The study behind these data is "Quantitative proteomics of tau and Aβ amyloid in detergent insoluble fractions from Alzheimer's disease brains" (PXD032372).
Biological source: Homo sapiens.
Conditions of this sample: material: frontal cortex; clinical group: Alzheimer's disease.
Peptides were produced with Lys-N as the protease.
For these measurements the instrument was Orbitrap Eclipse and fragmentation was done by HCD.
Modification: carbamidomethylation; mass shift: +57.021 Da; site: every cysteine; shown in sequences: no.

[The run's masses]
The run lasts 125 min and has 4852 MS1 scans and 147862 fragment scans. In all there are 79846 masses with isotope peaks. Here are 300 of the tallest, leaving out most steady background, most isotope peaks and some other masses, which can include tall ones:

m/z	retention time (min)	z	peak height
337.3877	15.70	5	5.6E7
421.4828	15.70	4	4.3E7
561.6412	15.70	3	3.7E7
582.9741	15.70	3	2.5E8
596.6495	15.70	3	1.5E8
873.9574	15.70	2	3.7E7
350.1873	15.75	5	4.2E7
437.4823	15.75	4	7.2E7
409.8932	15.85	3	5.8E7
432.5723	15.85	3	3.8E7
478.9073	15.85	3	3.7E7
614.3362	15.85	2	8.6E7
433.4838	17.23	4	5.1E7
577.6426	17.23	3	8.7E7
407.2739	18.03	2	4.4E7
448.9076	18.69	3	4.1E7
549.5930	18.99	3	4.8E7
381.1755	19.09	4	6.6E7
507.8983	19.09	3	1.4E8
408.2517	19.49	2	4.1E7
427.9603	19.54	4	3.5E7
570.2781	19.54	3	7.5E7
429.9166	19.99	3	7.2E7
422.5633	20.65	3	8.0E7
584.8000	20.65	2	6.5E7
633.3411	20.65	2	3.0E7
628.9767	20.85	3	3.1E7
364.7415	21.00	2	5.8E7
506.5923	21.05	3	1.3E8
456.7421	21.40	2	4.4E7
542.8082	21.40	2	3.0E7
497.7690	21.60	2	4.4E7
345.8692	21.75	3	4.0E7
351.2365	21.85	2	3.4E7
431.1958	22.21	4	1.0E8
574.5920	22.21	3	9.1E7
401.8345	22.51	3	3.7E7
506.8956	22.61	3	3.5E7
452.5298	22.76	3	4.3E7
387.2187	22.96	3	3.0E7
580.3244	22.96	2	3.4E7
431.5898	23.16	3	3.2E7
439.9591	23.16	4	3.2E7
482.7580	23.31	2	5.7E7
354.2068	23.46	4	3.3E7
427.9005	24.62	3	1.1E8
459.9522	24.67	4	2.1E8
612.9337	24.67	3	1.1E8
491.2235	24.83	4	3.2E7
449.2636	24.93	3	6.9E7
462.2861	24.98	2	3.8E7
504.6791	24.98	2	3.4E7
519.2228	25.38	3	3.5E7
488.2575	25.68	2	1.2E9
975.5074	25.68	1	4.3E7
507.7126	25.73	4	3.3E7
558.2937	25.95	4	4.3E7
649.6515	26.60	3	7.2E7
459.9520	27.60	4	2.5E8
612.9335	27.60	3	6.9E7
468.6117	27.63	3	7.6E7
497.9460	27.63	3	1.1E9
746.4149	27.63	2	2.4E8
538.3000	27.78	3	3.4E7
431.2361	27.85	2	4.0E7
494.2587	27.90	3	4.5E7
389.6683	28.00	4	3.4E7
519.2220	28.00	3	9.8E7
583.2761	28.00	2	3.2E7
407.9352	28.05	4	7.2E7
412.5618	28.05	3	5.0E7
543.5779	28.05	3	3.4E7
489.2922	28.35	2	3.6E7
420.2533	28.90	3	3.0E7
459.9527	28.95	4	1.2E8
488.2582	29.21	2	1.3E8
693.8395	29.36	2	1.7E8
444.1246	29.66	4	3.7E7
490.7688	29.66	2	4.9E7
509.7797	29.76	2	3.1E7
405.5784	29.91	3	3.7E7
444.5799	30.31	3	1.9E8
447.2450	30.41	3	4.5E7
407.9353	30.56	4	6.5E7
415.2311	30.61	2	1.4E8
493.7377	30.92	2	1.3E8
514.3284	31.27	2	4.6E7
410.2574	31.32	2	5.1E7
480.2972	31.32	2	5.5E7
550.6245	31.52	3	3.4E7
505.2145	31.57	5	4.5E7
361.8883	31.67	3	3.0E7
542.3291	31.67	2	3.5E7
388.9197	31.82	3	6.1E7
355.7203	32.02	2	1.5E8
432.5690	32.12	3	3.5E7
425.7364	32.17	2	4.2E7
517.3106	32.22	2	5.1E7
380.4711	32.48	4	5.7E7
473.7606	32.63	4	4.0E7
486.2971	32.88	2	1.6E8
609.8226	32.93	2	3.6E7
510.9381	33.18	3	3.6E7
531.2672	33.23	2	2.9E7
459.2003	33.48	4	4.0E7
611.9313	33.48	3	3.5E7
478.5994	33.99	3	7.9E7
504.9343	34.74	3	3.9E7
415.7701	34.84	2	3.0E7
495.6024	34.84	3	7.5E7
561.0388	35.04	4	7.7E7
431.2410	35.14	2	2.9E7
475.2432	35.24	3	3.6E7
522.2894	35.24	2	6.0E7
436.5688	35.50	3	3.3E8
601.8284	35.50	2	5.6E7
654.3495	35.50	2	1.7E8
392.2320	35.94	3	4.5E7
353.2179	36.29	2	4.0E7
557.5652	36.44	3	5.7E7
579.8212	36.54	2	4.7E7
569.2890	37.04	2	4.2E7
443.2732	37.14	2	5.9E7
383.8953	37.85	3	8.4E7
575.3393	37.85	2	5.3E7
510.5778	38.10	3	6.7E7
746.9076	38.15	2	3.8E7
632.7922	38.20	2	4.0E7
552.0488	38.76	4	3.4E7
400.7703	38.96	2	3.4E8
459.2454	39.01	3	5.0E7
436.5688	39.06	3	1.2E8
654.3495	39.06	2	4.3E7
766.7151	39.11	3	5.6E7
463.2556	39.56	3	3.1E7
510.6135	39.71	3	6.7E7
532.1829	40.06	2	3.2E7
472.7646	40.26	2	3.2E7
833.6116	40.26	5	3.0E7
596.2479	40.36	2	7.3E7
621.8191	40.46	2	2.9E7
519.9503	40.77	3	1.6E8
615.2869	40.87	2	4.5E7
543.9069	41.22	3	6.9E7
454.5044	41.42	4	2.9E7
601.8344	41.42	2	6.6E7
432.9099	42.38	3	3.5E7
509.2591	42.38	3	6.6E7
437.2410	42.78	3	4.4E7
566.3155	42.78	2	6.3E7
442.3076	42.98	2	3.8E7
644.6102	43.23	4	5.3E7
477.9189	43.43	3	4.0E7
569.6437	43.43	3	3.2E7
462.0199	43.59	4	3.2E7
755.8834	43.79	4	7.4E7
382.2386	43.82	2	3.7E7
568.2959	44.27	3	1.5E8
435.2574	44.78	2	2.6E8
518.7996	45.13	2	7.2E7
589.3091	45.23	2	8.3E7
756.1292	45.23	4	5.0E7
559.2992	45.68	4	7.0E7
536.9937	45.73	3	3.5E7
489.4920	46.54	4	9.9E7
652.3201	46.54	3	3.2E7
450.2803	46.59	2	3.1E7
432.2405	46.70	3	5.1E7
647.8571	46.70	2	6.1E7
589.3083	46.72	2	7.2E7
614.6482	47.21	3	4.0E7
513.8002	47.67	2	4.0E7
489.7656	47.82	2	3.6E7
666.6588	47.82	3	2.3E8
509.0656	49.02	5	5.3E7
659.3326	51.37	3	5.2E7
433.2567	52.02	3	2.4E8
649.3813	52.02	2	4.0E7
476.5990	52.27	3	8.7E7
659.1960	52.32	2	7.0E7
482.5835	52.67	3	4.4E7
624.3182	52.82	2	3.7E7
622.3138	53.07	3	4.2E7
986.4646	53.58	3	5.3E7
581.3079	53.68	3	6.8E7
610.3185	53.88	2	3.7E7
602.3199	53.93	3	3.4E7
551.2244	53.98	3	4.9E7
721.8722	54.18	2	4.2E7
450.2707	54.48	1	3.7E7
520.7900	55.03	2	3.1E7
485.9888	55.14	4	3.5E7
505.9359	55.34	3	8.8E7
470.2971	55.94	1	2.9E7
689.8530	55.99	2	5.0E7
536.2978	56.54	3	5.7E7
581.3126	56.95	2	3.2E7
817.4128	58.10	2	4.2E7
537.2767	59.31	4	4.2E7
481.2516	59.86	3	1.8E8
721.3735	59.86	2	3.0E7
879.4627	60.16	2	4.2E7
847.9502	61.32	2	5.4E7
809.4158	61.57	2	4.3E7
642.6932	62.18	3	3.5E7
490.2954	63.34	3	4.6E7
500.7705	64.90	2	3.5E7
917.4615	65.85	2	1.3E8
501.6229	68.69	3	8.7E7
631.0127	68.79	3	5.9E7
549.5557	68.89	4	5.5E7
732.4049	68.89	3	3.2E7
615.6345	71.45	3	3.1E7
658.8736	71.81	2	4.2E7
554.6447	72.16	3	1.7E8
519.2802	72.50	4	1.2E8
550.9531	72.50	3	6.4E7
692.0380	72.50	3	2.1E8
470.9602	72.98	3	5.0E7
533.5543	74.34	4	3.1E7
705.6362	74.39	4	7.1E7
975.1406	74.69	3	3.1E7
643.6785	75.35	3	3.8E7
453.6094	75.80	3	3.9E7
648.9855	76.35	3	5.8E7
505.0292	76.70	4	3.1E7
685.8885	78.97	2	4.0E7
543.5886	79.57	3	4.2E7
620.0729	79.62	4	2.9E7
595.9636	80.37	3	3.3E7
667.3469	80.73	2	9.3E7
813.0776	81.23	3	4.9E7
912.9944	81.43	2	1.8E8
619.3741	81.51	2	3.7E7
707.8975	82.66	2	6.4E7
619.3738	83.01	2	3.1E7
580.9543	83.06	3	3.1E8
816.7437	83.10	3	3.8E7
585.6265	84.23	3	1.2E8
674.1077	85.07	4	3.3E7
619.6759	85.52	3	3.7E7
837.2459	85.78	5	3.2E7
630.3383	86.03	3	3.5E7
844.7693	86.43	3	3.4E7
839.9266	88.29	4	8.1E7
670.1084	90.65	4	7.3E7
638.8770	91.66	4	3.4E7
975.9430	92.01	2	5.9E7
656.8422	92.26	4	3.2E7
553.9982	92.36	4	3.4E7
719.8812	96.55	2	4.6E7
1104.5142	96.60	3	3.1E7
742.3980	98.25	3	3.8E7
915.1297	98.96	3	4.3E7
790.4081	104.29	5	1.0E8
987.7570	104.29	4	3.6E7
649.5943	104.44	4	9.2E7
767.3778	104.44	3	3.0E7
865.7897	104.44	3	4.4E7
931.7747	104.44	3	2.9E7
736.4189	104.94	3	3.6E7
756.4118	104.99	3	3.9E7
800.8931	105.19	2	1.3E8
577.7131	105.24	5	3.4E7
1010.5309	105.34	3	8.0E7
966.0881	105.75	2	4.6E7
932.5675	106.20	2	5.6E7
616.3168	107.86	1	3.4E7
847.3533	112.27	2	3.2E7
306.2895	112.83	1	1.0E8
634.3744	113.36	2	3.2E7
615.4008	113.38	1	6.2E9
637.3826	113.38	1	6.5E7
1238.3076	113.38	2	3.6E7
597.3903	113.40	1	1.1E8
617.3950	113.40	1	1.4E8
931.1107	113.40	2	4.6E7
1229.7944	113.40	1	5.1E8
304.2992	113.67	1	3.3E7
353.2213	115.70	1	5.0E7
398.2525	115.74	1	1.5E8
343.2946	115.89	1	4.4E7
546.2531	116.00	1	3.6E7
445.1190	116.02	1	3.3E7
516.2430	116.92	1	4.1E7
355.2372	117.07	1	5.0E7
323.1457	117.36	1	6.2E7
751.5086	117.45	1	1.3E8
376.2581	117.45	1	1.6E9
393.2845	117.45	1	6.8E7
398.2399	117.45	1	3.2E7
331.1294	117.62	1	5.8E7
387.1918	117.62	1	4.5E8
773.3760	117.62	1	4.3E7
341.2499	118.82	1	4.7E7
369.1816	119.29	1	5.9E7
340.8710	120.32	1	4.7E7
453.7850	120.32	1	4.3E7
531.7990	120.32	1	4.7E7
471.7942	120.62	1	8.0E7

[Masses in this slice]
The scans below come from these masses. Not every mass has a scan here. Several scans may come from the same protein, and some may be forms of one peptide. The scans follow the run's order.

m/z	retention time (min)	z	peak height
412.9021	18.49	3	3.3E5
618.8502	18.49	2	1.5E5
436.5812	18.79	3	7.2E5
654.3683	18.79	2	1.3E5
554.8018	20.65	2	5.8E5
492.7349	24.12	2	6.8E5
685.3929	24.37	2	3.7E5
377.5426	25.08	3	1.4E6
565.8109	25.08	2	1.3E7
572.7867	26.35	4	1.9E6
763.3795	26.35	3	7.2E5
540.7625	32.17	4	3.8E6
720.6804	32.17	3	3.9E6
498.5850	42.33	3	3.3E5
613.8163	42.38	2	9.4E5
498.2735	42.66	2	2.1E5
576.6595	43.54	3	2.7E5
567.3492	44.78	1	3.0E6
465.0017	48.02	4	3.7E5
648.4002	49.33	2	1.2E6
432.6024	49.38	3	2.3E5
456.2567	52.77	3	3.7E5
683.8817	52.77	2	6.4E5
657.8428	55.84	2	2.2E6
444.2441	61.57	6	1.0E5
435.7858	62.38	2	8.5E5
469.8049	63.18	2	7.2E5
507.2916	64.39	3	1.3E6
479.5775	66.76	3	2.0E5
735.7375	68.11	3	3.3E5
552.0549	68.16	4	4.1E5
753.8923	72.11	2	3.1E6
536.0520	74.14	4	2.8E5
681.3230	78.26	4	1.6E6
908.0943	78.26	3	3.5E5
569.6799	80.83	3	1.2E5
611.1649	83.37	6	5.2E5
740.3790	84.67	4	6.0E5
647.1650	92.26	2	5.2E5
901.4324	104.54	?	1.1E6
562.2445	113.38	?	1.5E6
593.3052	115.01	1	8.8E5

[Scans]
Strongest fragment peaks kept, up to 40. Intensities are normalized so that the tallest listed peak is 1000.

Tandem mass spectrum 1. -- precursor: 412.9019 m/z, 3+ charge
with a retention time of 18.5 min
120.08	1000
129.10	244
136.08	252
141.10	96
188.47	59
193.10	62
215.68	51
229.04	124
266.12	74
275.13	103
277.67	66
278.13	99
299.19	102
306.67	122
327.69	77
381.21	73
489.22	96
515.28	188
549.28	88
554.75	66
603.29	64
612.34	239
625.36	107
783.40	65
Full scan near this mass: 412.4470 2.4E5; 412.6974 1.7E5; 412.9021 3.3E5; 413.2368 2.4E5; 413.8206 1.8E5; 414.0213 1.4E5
Interpretation: KKEAPAPPKAEA
Probability: 90%
From: Large ribosomal subunit protein uL23 (RPL23A, P62750)
Peak annotations: 129.10 (b2²⁺), 612.34 (y6), 515.28 (y5), 306.67 (y6²⁺), 625.36 (b6), 277.67 (b5²⁺)

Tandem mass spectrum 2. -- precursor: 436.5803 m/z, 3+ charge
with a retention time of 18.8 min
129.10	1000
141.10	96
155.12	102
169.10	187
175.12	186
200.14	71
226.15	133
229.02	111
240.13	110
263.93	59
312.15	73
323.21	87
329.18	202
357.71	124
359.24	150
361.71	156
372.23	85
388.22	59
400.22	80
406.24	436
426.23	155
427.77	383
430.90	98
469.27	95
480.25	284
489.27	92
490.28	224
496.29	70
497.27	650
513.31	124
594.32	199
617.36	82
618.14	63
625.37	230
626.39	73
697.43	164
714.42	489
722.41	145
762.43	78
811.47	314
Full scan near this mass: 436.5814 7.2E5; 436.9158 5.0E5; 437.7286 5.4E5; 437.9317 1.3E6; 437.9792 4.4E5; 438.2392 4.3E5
Interpretation: KEAPAPPKAEAKA
Probability: 99%
From: Large ribosomal subunit protein uL23 (RPL23A, P62750)
Peak annotations: 497.27 (b5), 714.42 (y7), 406.24 (y8²⁺), 811.47 (y8), 480.25 (b5-NH3), 625.37 (internal-PKAEAK), 490.28 (y10²⁺), 329.18 (b3), 594.32 (b6), 169.10 (internal-AP), 426.23 (b4), 226.15 (internal-PK), 357.71 (y7²⁺), 240.13 (b2-H2O), 430.90 (p-NH3³⁺), 141.10 (internal-AP-CO), 469.27 (a5), 489.27 (y5), 323.21 (internal-PPK), 617.36 (y6), 400.22 (y4-H2O), 312.15 (b3-NH3)

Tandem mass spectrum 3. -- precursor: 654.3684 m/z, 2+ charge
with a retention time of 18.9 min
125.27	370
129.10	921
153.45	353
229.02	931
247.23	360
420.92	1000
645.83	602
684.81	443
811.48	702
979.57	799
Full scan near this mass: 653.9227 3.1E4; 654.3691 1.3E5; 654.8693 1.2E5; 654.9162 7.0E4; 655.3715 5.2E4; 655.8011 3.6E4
Interpretation: KEAPAPPKAEAKA
Probability: 60%
From: Large ribosomal subunit protein uL23 (RPL23A, P62750), if the peptide is right
Peak annotations: 979.57 (y10), 811.48 (y8)

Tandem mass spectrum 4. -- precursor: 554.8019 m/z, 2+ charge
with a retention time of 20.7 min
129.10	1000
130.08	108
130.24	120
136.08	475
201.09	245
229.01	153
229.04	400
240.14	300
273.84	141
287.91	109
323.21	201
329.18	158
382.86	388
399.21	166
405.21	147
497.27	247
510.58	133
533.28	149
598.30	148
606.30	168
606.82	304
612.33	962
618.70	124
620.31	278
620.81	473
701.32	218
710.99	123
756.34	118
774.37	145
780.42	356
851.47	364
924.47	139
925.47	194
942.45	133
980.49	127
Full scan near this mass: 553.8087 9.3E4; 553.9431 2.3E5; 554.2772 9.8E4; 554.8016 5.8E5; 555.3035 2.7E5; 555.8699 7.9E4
Relative to scan 2, the neutral mass is about 199.13 Da lighter. Recurring here: scan 2's b3 and b5. Shifted by that mass: that scan's y8 to 612.33 (y6 here).
Interpretation: KEAPAPPKAEA
Probability: 90%
From: Large ribosomal subunit protein uL23 (RPL23A, P62750)
Peak annotations: 612.33 (y6), 851.47 (y9), 780.42 (y8), 240.14 (b2-H2O), 497.27 (b5), 201.09 (y2-H2O), 323.21 (internal-PPK), 329.18 (b3), 980.49 (y10)

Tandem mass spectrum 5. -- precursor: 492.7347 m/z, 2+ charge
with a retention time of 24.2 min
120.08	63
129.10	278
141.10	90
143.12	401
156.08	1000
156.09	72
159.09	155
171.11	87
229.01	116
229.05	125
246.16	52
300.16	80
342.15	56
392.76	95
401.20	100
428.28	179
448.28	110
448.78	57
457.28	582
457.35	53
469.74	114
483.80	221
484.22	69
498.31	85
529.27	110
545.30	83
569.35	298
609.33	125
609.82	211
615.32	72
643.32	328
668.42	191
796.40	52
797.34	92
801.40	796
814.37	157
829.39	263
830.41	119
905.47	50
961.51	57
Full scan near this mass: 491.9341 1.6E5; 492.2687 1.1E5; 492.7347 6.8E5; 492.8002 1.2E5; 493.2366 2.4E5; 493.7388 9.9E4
Interpretation: GISRDNWH
Probability: 99%
From: Small ribosomal subunit protein eS8 (RPS8, P62241)
Peak annotations: 156.08 (y1), 801.40 (a7), 143.12 (a2), 643.32 (b6), 829.39 (b7), 814.37 (y6), 159.09 (imm. W), 529.27 (b5), 797.34 (y6-NH3), 171.11 (b2), 484.22 (p-NH3²⁺), 342.15 (y2)

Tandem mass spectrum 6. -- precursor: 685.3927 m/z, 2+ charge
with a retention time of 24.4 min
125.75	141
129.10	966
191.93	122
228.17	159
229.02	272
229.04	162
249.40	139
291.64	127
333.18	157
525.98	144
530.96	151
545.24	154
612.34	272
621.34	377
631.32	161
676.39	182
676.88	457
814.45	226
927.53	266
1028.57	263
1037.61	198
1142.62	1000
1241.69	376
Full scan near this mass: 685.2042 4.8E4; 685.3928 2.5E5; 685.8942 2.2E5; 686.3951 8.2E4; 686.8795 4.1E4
Interpretation: KVNTLIRPDGEK
Probability: 99%
From: Large ribosomal subunit protein uL23 (RPL23A, P62750)
Peak annotations: 1142.62 (y10), 129.10 (y1-H2O), 676.88 (p-NH3²⁺), 621.34 (y11²⁺), 1241.69 (y11), 612.34 (b11²⁺), 927.53 (y8), 1028.57 (y9), 814.45 (y7), 1037.61 (b9), 676.39 (p-H2O²⁺), 228.17 (b2), 333.18 (y3)

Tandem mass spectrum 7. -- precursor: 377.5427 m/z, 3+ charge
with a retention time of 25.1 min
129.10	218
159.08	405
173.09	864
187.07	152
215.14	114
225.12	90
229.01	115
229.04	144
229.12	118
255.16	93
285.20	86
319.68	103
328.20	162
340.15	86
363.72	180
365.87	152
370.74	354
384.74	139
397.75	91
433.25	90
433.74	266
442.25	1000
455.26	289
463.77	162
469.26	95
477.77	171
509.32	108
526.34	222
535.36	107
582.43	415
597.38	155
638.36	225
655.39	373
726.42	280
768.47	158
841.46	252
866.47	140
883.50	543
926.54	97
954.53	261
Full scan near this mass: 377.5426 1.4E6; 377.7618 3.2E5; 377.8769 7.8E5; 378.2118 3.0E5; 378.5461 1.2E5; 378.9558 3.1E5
Interpretation: KRLQELDAAS
Probability: 99%
From: Clathrin light chain B (CLTB, P09497)
Peak annotations: 442.25 (b7²⁺), 883.50 (b7), 159.08 (y2-H2O), 655.39 (b5), 433.74 (b7-NH3²⁺), 954.53 (b8), 638.36 (b5-NH3), 526.34 (b4), 477.77 (b8²⁺), 328.20 (b5²⁺), 768.47 (b6), 187.07 (internal-DA), 866.47 (b7-NH3), 384.74 (b6²⁺), 229.12 (internal-LD), 509.32 (b4-NH3), 319.68 (b5-NH3²⁺), 926.54 (a8), 469.26 (b8-NH3²⁺), 255.16 (b4-NH3²⁺), 433.25 (b7-H2O²⁺), 285.20 (b2)

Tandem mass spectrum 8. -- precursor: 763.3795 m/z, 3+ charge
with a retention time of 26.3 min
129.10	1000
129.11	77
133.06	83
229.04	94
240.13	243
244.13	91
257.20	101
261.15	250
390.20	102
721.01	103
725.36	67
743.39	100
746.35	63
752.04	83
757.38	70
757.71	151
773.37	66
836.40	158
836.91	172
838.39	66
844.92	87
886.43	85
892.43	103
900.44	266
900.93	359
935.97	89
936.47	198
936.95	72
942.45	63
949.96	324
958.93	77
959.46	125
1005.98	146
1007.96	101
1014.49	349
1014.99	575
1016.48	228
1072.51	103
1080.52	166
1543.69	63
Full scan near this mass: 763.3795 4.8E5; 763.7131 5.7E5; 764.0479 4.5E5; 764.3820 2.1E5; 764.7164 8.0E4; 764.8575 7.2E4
Interpretation: KKDLEEWNQRQSEQVEKN
Probability: 99%
From: Clathrin light chain B (CLTB, P09497)
Peak annotations: 129.10 (b2²⁺), 1014.99 (b16²⁺ iso1), 900.93 (b14²⁺ iso1), 1014.49 (b16²⁺), 949.96 (b15²⁺), 900.44 (b14²⁺), 261.15 (y2), 1016.48 (y16²⁺), 1080.52 (y17²⁺), 836.40 (b13²⁺), 757.71 (p-NH3³⁺), 1005.98 (b16-NH3²⁺), 390.20 (y3), 257.20 (b2), 1007.96 (y16-NH3²⁺), 743.39 (b6), 244.13 (y2-NH3), 133.06 (y1), 129.11 (imm. R), 757.38 (p-H2O³⁺), 773.37 (y12²⁺), 746.35 (y6)

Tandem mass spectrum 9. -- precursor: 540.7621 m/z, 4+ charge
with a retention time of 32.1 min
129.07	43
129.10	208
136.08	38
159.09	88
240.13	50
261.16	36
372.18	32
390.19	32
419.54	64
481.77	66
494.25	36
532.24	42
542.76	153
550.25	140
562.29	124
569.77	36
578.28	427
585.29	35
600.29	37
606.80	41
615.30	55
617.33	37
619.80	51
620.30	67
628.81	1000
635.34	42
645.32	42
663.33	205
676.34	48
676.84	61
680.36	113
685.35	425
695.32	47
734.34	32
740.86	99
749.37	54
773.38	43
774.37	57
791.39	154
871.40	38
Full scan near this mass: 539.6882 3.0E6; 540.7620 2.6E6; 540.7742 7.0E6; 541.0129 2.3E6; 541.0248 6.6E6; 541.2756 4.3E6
Compared with scan 8, the neutral mass is about 128.10 Da lighter. Shared peaks include that scan's y2, y3 and y12²⁺. Shifted by that mass: scan 8's b6 to 615.30 (b5 here).
Interpretation: KDLEEWNQRQSEQVEKN
Probability: 90%
From: Clathrin light chain B (CLTB, P09497)
Peak annotations: 159.09 (imm. W), 615.30 (b5), 773.38 (y12²⁺), 617.33 (y5), 600.29 (b9²⁺), 261.16 (y2), 372.18 (y3-H2O), 390.19 (y3)
Apparently also in the isolation window: KYEELQITAGRHGDSVRNS, 4+, precursor 540.77. Ions: 550.25 (b4), 562.29 (y5), 663.33 (b5), 791.39 (b6), 871.40 (y8)

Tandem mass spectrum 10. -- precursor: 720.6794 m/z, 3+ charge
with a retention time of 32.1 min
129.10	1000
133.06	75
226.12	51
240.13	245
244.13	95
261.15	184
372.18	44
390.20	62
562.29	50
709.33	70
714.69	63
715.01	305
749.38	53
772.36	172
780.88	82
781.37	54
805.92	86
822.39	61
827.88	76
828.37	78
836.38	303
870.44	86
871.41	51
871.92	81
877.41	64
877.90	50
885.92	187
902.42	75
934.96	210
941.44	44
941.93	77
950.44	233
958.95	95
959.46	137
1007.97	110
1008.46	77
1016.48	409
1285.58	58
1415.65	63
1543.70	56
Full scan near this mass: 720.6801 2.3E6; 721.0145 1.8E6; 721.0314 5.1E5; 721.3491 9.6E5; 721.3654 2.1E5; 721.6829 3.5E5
Relative to scan 8, this peptide measures about 128.10 Da lighter. Recurring here: that scan's y1, y2 and y3. Shifted by that mass, divided by the ion's charge: scan 8's b13²⁺ to 772.36 (b12²⁺ here), b14²⁺ to 836.38 (b13²⁺ here), b15²⁺ to 885.92 (b14²⁺ here), b16²⁺ to 950.44 (b15²⁺ here).
Interpretation: KDLEEWNQRQSEQVEKN
Probability: 99%
From: Clathrin light chain B (CLTB, P09497)
Peak annotations: 715.01 (p-NH3³⁺), 836.38 (b13²⁺), 950.44 (b15²⁺), 885.92 (b14²⁺), 261.15 (y2), 772.36 (b12²⁺), 959.46 (y15²⁺ iso1), 958.95 (y15²⁺), 244.13 (b2), 941.93 (b15-NH3²⁺), 827.88 (b13-NH3²⁺), 902.42 (y14²⁺), 133.06 (y1), 877.41 (b14-NH3²⁺), 390.20 (y3), 1543.70 (b12), 226.12 (b2-H2O), 372.18 (y3-H2O), 941.44 (b15-H2O²⁺)

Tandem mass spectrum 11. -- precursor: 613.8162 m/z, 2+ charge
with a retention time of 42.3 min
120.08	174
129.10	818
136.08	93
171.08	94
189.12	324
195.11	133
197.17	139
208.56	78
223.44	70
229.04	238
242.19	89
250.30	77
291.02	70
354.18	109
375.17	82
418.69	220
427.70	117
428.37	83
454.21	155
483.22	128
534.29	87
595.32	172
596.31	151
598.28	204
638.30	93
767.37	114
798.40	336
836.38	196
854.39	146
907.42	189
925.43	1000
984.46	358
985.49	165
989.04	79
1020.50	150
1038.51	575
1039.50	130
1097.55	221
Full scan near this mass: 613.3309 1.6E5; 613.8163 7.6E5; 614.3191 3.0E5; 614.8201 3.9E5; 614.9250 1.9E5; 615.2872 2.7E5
Interpretation: KYESSTASALVA
Probability: 90%
From: Small ribosomal subunit protein uS15 (RPS13, P62277)
Peak annotations: 925.43 (b9), 1038.51 (b10), 189.12 (y2), 418.69 (b8-H2O²⁺), 836.38 (b8-H2O), 907.42 (b9-H2O), 454.21 (b9-H2O²⁺), 1020.50 (b10-H2O), 854.39 (b8), 427.70 (b8²⁺), 136.08 (imm. Y)

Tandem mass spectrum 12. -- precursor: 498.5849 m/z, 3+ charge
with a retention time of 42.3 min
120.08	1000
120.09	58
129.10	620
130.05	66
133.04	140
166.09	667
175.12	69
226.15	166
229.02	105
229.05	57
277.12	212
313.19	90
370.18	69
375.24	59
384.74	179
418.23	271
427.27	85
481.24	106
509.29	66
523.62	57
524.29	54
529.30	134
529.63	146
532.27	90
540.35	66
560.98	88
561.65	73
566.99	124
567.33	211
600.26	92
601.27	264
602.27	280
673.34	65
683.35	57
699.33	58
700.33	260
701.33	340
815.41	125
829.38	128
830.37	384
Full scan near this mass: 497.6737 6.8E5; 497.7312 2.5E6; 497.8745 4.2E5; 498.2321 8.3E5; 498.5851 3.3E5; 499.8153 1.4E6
Interpretation: KVAQLCDFNPKSS
Probability: 90%
From: Clathrin light chain B (CLTB, P09497)
Peak annotations: 120.08 (imm. F), 418.23 (y4), 133.04 (imm. C(cam)), 815.41 (b7), 532.27 (y5), 313.19 (internal-AQL), 427.27 (b4), 540.35 (b5)

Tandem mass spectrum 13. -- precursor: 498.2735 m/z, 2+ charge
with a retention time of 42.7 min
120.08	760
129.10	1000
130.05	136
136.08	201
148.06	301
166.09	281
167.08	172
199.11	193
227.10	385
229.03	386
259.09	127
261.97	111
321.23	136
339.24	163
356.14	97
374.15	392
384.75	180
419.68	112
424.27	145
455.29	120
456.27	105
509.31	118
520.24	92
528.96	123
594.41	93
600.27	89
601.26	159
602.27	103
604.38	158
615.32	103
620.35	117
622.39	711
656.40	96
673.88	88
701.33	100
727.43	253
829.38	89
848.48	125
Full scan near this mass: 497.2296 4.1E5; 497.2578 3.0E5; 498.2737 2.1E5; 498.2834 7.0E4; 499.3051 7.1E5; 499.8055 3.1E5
Interpretation: KPLPSVPEE
Probability: 80%
From: Serine/threonine-protein kinase PAK 2 (PAK2, Q13177), if the peptide is right
Peak annotations: 622.39 (b6), 374.15 (y3), 148.06 (y1), 339.24 (b3), 604.38 (b6-H2O), 130.05 (y1-H2O), 321.23 (b3-H2O), 259.09 (y2-H2O), 848.48 (b8), 356.14 (y3-H2O)

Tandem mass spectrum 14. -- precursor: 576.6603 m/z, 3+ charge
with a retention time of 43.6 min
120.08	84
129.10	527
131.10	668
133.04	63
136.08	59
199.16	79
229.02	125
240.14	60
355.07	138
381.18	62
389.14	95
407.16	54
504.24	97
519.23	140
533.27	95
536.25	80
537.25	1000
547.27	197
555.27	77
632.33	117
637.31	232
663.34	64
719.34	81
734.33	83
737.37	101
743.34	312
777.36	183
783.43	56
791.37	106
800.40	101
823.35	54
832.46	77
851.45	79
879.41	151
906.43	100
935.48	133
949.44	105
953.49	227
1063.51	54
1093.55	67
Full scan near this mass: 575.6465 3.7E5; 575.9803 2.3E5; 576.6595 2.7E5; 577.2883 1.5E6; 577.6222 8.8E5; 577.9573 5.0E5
Interpretation: KQELGGLGISIKGGKEN
Probability: 90%
From: Beta-1-syntrophin (SNTB1, Q13884)
Peak annotations: 632.33 (y6), 504.24 (y5), 120.08 (b2-H2O²⁺), 832.46 (y8), 240.14 (b2-NH3), 783.43 (b8)

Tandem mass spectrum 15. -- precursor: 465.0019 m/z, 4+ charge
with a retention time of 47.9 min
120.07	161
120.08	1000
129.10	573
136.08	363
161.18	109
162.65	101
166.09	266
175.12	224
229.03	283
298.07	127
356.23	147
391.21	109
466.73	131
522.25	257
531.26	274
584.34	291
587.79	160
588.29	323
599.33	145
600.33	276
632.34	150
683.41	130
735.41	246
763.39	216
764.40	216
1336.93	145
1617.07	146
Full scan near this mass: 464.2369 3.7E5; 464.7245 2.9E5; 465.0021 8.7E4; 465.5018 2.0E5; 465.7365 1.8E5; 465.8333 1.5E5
Interpretation: KQVIDVLETDKHFRE
Probability: 90%
From: Nucleobindin-2 (NUCB2, P80303)
Peak annotations: 120.08 (b2-H2O²⁺), 588.29 (y4), 584.34 (b5), 531.26 (y8²⁺), 522.25 (y8-H2O²⁺), 587.79 (y9²⁺), 356.23 (b3), 466.73 (y7²⁺), 683.41 (b6)

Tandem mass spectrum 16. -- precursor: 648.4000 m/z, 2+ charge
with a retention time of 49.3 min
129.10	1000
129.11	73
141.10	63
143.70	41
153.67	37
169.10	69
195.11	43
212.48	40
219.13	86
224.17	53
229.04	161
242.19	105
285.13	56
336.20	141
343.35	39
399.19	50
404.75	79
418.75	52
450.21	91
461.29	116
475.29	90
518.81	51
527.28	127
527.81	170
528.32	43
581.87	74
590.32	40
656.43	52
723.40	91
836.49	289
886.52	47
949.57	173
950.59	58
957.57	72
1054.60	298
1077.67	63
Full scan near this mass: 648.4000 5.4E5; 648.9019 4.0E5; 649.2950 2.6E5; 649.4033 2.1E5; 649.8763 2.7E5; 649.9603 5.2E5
Interpretation: KLPATEKPVLLS
Probability: 90%
From: Hypoxia up-regulated protein 1 (HYOU1, Q9Y4L1)
Peak annotations: 1054.60 (y10), 527.81 (y10²⁺), 527.28 (internal-PATEK), 242.19 (b2), 219.13 (y2), 957.57 (y9), 1077.67 (b10), 224.17 (b2-H2O), 656.43 (y6), 518.81 (y10-H2O²⁺), 886.52 (y8)

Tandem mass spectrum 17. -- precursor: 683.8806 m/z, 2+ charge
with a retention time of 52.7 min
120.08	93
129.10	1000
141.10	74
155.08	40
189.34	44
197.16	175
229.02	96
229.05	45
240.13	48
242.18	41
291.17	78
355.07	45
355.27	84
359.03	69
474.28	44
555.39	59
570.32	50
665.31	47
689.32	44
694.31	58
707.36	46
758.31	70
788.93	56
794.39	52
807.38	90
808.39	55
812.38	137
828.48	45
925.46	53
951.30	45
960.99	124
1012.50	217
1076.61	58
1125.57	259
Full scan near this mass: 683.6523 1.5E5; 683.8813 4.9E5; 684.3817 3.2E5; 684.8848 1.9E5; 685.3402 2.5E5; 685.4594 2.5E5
Interpretation: KIISIFSGTEKGS
Probability: 99%
From: Serine/threonine-protein kinase PAK 2 (PAK2, Q13177)
Peak annotations: 1125.57 (y11), 1012.50 (y10), 812.38 (y8), 120.08 (imm. F), 355.27 (b3), 291.17 (y3), 555.39 (b5), 1076.61 (b10), 925.46 (y9), 665.31 (y7), 828.48 (b8-H2O), 474.28 (b9²⁺), 242.18 (b2)

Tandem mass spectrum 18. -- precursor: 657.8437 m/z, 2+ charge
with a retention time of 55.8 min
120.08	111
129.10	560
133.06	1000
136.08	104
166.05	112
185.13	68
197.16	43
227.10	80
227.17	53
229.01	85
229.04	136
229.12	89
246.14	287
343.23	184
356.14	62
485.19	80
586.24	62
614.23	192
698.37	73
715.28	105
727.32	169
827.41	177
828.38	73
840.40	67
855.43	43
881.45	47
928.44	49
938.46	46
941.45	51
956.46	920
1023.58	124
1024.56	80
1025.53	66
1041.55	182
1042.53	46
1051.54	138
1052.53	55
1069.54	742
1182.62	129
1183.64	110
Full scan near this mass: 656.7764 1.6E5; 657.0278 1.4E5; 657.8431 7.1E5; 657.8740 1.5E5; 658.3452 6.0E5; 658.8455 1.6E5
Interpretation: KLTPEEEEILN
Probability: 99%
From: Small ribosomal subunit protein eS8 (RPS8, P62241)
Peak annotations: 133.06 (y1), 956.46 (b8), 1069.54 (b9), 246.14 (y2), 614.23 (internal-PEEEE), 343.23 (b3), 1041.55 (a9), 827.41 (b7), 727.32 (internal-PEEEEI), 1051.54 (b9-H2O), 1182.62 (b10), 229.12 (y2-NH3), 485.19 (internal-PEEE), 227.10 (internal-PE), 698.37 (b6), 356.14 (internal-PEE), 227.17 (internal-IL)

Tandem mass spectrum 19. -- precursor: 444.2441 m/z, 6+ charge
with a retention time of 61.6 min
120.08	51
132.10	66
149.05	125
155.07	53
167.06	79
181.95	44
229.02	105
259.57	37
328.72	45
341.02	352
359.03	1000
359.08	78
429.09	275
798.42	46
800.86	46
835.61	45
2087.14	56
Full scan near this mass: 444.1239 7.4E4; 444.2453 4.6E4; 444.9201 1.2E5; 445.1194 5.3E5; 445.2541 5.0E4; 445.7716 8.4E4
Interpretation: unassigned

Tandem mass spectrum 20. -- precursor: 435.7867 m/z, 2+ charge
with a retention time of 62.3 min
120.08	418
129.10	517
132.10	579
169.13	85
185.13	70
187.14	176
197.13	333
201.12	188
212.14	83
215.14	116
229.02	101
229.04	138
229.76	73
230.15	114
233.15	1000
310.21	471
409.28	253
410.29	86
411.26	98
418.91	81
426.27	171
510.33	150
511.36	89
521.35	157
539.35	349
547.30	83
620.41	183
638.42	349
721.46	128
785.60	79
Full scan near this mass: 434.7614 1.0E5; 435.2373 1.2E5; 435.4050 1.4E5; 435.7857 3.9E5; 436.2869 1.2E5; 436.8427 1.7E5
Interpretation: KTPVIVTL
Probability: 99%
From: Hypoxia up-regulated protein 1 (HYOU1, Q9Y4L1)
Peak annotations: 233.15 (y2), 132.10 (y1), 310.21 (internal-PVI), 539.35 (b5), 638.42 (b6), 197.13 (internal-PV), 409.28 (internal-PVIV), 201.12 (internal-VT), 620.41 (b6-H2O), 426.27 (b4), 521.35 (b5-H2O), 510.33 (internal-PVIVT), 721.46 (b7-H2O), 215.14 (y2-H2O), 230.15 (b2), 411.26 (internal-TPVI), 511.36 (a5), 169.13 (internal-PV-CO), 212.14 (b2-H2O)

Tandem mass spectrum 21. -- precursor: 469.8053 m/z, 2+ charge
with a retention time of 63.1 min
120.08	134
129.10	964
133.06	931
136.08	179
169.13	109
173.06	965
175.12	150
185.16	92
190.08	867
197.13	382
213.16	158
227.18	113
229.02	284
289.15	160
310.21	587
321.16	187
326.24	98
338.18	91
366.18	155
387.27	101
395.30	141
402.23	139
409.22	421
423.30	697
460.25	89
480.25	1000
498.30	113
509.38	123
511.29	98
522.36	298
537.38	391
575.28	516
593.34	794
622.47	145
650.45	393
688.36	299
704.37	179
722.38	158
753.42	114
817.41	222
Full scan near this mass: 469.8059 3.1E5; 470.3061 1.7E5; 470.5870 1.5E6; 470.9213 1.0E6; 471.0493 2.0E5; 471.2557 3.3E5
Interpretation: KVPVILVGN
Probability: 99%
From: Ras-related protein Rap-2a (RAP2A, P10114)
Peak annotations: 173.06 (y2-NH3), 133.06 (y1), 190.08 (y2), 423.30 (internal-PVIL), 310.21 (internal-PVI), 537.38 (b5), 522.36 (internal-PVILV), 289.15 (y3), 402.23 (y4), 509.38 (a5), 326.24 (internal-VIL)
Apparently also in the isolation window: KM[Oxidation]ALDIEIAAYR, 3+, precursor 470.59. Ions: 175.12 (y1), 409.22 (y3), 480.25 (y4), 575.28 (b5), 593.34 (y5), 688.36 (b6), 722.38 (y6), 817.41 (b7)

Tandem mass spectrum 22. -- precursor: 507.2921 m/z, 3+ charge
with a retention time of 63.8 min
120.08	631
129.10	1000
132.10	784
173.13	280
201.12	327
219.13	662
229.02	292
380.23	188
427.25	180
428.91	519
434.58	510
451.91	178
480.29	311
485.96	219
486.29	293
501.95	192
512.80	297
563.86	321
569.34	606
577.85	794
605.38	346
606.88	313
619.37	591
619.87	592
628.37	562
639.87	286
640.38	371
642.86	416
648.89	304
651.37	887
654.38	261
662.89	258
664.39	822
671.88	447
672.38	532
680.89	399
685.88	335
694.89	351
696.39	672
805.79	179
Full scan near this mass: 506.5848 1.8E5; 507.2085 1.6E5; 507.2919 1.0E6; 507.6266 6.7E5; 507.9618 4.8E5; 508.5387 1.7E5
Interpretation: KDVSRLRSVLM[Oxidation]SL
Probability: 90%
From: Clathrin light chain B (CLTB, P09497)
Peak annotations: 651.37 (b11²⁺), 664.39 (y12-CH4SO²⁺), 577.85 (b10²⁺), 132.10 (y1), 696.39 (y12²⁺), 219.13 (y2), 569.34 (b10-NH3²⁺), 642.86 (b11-NH3²⁺), 694.89 (b12²⁺), 685.88 (b12-H2O²⁺), 201.12 (y2-H2O), 512.80 (b9-NH3²⁺), 486.29 (p-CH4SO³⁺ iso1), 485.96 (p-CH4SO³⁺)

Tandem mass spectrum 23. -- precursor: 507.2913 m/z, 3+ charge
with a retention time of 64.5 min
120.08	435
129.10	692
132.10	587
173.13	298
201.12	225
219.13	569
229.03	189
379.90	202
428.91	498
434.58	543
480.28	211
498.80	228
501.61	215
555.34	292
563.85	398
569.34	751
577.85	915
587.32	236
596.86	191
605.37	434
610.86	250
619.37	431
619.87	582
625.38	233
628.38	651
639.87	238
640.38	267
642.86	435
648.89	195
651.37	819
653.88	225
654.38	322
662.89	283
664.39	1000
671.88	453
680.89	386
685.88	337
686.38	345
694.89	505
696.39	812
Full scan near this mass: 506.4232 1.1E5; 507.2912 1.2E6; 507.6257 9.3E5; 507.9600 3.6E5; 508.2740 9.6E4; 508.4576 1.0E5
Same precursor as scan 22. The peaks in common include that scan's b10²⁺, b11²⁺, b12²⁺, y1, y2 and y12²⁺.
Interpretation: KDVSRLRSVLM[Oxidation]SL
Probability: 90%
From: Clathrin light chain B (CLTB, P09497)
Peak annotations: 664.39 (y12-CH4SO²⁺), 577.85 (b10²⁺), 651.37 (b11²⁺), 696.39 (y12²⁺), 569.34 (b10-NH3²⁺), 132.10 (y1), 219.13 (y2), 694.89 (b12²⁺), 642.86 (b11-NH3²⁺), 686.38 (b12-NH3²⁺), 685.88 (b12-H2O²⁺), 201.12 (y2-H2O), 501.61 (p-NH3³⁺)

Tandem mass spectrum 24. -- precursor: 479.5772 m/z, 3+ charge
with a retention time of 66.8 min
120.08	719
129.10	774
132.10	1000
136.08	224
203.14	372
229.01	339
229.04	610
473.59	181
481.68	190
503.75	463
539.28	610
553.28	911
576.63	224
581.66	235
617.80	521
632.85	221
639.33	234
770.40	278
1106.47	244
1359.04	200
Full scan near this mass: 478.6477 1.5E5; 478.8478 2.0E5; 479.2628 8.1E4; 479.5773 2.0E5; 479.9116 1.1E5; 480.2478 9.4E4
Interpretation: KGELCRDFVEAL
Probability: 90%
From: Probable D-lactate dehydrogenase, mitochondrial (LDHD, Q86WU2)
Peak annotations: 132.10 (y1), 553.28 (b9²⁺), 120.08 (imm. F), 617.80 (b10²⁺), 503.75 (b8²⁺), 203.14 (y2)

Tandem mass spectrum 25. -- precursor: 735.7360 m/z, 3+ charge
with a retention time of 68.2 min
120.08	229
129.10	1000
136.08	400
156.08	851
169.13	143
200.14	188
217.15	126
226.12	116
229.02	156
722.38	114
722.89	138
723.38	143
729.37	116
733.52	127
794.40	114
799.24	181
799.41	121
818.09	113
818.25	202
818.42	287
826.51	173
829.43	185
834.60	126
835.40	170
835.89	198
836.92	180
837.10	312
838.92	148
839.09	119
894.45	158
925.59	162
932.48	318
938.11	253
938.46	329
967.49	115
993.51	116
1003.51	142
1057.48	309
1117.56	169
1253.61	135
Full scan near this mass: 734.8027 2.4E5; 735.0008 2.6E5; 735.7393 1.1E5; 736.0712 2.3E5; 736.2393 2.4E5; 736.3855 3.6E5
Interpretation: KTRIIDVVYNASNNELVRT
Probability: 90%
From: Small ribosomal subunit protein eS8 (RPS8, P62241)
Peak annotations: 136.08 (imm. Y), 932.48 (y8), 826.51 (b7), 1117.56 (y10), 925.59 (b8), 1003.51 (y9)

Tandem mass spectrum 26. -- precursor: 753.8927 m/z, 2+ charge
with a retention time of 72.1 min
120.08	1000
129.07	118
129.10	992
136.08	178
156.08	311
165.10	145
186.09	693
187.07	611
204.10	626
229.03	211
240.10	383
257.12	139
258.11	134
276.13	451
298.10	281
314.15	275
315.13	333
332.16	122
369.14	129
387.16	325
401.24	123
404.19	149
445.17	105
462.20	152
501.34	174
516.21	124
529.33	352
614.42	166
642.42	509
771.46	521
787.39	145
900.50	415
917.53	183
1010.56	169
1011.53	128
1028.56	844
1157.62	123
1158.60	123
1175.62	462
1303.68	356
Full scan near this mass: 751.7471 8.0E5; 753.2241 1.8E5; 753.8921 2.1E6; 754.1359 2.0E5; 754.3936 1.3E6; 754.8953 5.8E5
Interpretation: KISSLLEEQFQQG
Probability: 99%
From: Small ribosomal subunit protein eS8 (RPS8, P62241)
Peak annotations: 120.08 (imm. F), 1028.56 (b9), 186.09 (y2-H2O), 204.10 (y2), 187.07 (y2-NH3), 771.46 (b7), 642.42 (b6), 1175.62 (b10), 276.13 (internal-QF), 900.50 (b8), 240.10 (internal-EQ-H2O), 1303.68 (b11), 529.33 (b5), 315.13 (y3-NH3), 314.15 (y3-H2O), 501.34 (a5), 1010.56 (b9-H2O), 614.42 (a6), 462.20 (y4-NH3), 404.19 (internal-QFQ), 257.12 (internal-QQ), 258.11 (internal-EQ), 1011.53 (b9-NH3), 401.24 (internal-ISSL), 1157.62 (b10-H2O), 1158.60 (b10-NH3), 332.16 (y3)

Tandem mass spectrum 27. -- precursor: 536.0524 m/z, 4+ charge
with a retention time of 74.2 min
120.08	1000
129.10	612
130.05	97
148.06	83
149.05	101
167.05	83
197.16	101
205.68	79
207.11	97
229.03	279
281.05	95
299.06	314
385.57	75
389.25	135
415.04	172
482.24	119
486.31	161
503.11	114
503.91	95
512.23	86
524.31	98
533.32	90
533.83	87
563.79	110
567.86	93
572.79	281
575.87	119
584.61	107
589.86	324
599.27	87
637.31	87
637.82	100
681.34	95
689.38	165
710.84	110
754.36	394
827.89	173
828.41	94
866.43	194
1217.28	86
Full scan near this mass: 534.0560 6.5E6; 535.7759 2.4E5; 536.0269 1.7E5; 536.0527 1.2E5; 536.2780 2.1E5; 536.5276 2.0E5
Interpretation: KVALEGLRPTIPPGISPHVC
Probability: 90%
From: Scaffold protein ILK (ILK, Q13418)
Peak annotations: 589.86 (b11²⁺), 866.43 (y8), 482.24 (y9²⁺), 524.31 (b5-NH3), 533.32 (b10²⁺), 599.27 (y5), 512.23 (y4)

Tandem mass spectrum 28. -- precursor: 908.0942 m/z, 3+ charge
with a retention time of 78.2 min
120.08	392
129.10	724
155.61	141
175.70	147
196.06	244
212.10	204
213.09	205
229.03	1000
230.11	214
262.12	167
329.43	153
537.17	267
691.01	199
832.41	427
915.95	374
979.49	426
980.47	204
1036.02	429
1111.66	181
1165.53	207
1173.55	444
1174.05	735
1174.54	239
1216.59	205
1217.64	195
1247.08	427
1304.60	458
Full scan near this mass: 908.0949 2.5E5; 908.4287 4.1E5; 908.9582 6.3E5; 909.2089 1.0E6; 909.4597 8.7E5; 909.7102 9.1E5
Interpretation: KESKEETPGTEWEKVAQLCDFNP
Probability: 90%
From: Clathrin light chain B (CLTB, P09497)
Peak annotations: 1174.05 (b20²⁺ iso1), 1173.55 (b20²⁺), 1036.02 (b18²⁺), 832.41 (b7), 1247.08 (b21²⁺), 979.49 (b17²⁺), 120.08 (imm. F), 230.11 (y2), 213.09 (y2-NH3), 212.10 (y2-H2O)

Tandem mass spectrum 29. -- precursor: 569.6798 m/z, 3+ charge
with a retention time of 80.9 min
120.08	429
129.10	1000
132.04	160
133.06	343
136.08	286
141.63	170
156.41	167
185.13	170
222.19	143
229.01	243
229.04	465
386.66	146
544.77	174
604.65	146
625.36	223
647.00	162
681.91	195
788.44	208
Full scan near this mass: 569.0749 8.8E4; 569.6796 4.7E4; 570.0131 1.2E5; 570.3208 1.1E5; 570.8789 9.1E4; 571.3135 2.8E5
Interpretation: KVAIVKPGVPMEIVLN
Probability: 60%
From: Hypoxia up-regulated protein 1 (HYOU1, Q9Y4L1), if the peptide is right
Peak annotations: 133.06 (y1), 625.36 (b12²⁺), 681.91 (b13²⁺)

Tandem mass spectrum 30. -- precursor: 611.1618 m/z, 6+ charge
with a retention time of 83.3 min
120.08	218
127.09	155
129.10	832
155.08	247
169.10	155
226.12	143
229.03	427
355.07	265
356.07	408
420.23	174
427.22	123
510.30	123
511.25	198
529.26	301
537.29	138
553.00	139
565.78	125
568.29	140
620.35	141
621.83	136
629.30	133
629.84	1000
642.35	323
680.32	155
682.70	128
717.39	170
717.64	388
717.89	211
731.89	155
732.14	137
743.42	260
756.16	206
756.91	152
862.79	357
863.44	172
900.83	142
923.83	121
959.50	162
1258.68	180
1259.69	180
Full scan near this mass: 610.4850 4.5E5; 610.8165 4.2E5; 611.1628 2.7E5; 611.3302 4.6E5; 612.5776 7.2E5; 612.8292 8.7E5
Interpretation: unassigned

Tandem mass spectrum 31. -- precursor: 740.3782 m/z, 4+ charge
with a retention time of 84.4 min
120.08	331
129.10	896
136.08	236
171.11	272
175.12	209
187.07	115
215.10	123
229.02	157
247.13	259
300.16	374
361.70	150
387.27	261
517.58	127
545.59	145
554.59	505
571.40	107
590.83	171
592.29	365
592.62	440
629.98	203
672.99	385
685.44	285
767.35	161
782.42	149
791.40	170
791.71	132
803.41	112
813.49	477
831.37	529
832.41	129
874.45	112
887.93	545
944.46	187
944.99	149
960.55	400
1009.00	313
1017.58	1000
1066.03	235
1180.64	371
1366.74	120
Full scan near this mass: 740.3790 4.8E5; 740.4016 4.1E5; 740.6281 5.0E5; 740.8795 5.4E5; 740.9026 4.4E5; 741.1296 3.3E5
Interpretation: no reliable match

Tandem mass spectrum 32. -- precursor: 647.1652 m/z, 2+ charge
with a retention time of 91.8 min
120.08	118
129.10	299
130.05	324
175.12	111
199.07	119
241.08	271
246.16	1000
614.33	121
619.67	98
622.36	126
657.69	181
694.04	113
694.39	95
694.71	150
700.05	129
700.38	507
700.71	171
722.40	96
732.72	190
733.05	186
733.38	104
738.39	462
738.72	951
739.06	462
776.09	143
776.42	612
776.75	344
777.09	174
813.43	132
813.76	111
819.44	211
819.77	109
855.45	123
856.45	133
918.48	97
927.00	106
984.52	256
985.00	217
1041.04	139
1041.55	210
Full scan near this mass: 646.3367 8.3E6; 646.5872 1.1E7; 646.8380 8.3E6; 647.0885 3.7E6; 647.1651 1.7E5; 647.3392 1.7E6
Interpretation: unidentified

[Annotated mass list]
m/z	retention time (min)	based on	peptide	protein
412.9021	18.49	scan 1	KKEAPAPPKAEA	RPL23A
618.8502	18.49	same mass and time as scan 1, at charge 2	KKEAPAPPKAEA	RPL23A
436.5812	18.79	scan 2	KEAPAPPKAEAKA	RPL23A
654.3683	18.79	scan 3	KEAPAPPKAEAKA (uncertain)	RPL23A, if the peptide is right
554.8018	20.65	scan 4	KEAPAPPKAEA	RPL23A
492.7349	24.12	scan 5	GISRDNWH	RPS8
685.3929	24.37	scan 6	KVNTLIRPDGEK	RPL23A
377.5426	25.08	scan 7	KRLQELDAAS	CLTB
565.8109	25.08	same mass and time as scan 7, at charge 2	KRLQELDAAS	CLTB
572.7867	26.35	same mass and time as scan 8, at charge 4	KKDLEEWNQRQSEQVEKN	CLTB
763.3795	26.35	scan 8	KKDLEEWNQRQSEQVEKN	CLTB
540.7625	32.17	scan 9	KDLEEWNQRQSEQVEKN	CLTB
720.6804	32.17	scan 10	KDLEEWNQRQSEQVEKN	CLTB
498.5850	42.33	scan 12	KVAQLCDFNPKSS	CLTB
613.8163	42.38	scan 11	KYESSTASALVA	RPS13
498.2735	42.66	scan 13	KPLPSVPEE (uncertain)	PAK2, if the peptide is right
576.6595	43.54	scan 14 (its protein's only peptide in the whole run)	KQELGGLGISIKGGKEN	SNTB1 (rests on one peptide)
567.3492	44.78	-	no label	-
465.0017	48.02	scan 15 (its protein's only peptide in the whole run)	KQVIDVLETDKHFRE	NUCB2 (rests on one peptide)
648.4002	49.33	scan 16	KLPATEKPVLLS	HYOU1
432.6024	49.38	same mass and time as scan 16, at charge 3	KLPATEKPVLLS	HYOU1
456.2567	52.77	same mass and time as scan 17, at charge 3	KIISIFSGTEKGS	PAK2
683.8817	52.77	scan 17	KIISIFSGTEKGS	PAK2
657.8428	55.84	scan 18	KLTPEEEEILN	RPS8
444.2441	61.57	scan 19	no label	-
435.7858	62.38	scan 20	KTPVIVTL	HYOU1
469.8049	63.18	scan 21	KVPVILVGN	RAP2A
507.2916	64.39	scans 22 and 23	KDVSRLRSVLM[Oxidation]SL	CLTB
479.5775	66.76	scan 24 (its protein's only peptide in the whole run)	KGELCRDFVEAL	LDHD (rests on one peptide)
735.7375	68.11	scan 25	KTRIIDVVYNASNNELVRT	RPS8
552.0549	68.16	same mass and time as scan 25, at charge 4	KTRIIDVVYNASNNELVRT	RPS8
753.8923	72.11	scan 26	KISSLLEEQFQQG	RPS8
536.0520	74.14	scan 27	KVALEGLRPTIPPGISPHVC	ILK
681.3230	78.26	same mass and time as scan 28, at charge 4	KESKEETPGTEWEKVAQLCDFNP	CLTB
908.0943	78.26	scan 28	KESKEETPGTEWEKVAQLCDFNP	CLTB
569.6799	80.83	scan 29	KVAIVKPGVPMEIVLN (uncertain)	HYOU1, if the peptide is right
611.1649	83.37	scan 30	no label	-
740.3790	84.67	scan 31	no label	-
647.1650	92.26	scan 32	no label	-
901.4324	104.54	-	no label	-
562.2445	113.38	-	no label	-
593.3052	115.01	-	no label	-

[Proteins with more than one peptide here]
- Scans 1, 2, 4 and 6: 4 peptides of Large ribosomal subunit protein uL23 (RPL23A, P62750). These scans cover residues 6-19 and 123-134 of its 156 residues. Scan 3 may belong here too.
- Scans 5, 18, 25 and 26: 4 peptides of Small ribosomal subunit protein eS8 (RPS8, P62241). These scans cover residues 2-9, 75-93, 128-138 and 157-169 of its 208 residues.
- Scans 7, 8, 9, 10, 12, 22, 23 and 28: 6 peptides of Clathrin light chain B (CLTB, P09497). These scans cover residues 112-121, 133-150, 181-206 and 210-222 of its 229 residues.
- Scans 16 and 20: 2 peptides of Hypoxia up-regulated protein 1 (HYOU1, Q9Y4L1). These scans cover residues 67-74 and 877-888 of its 999 residues. Scan 29 may belong here too.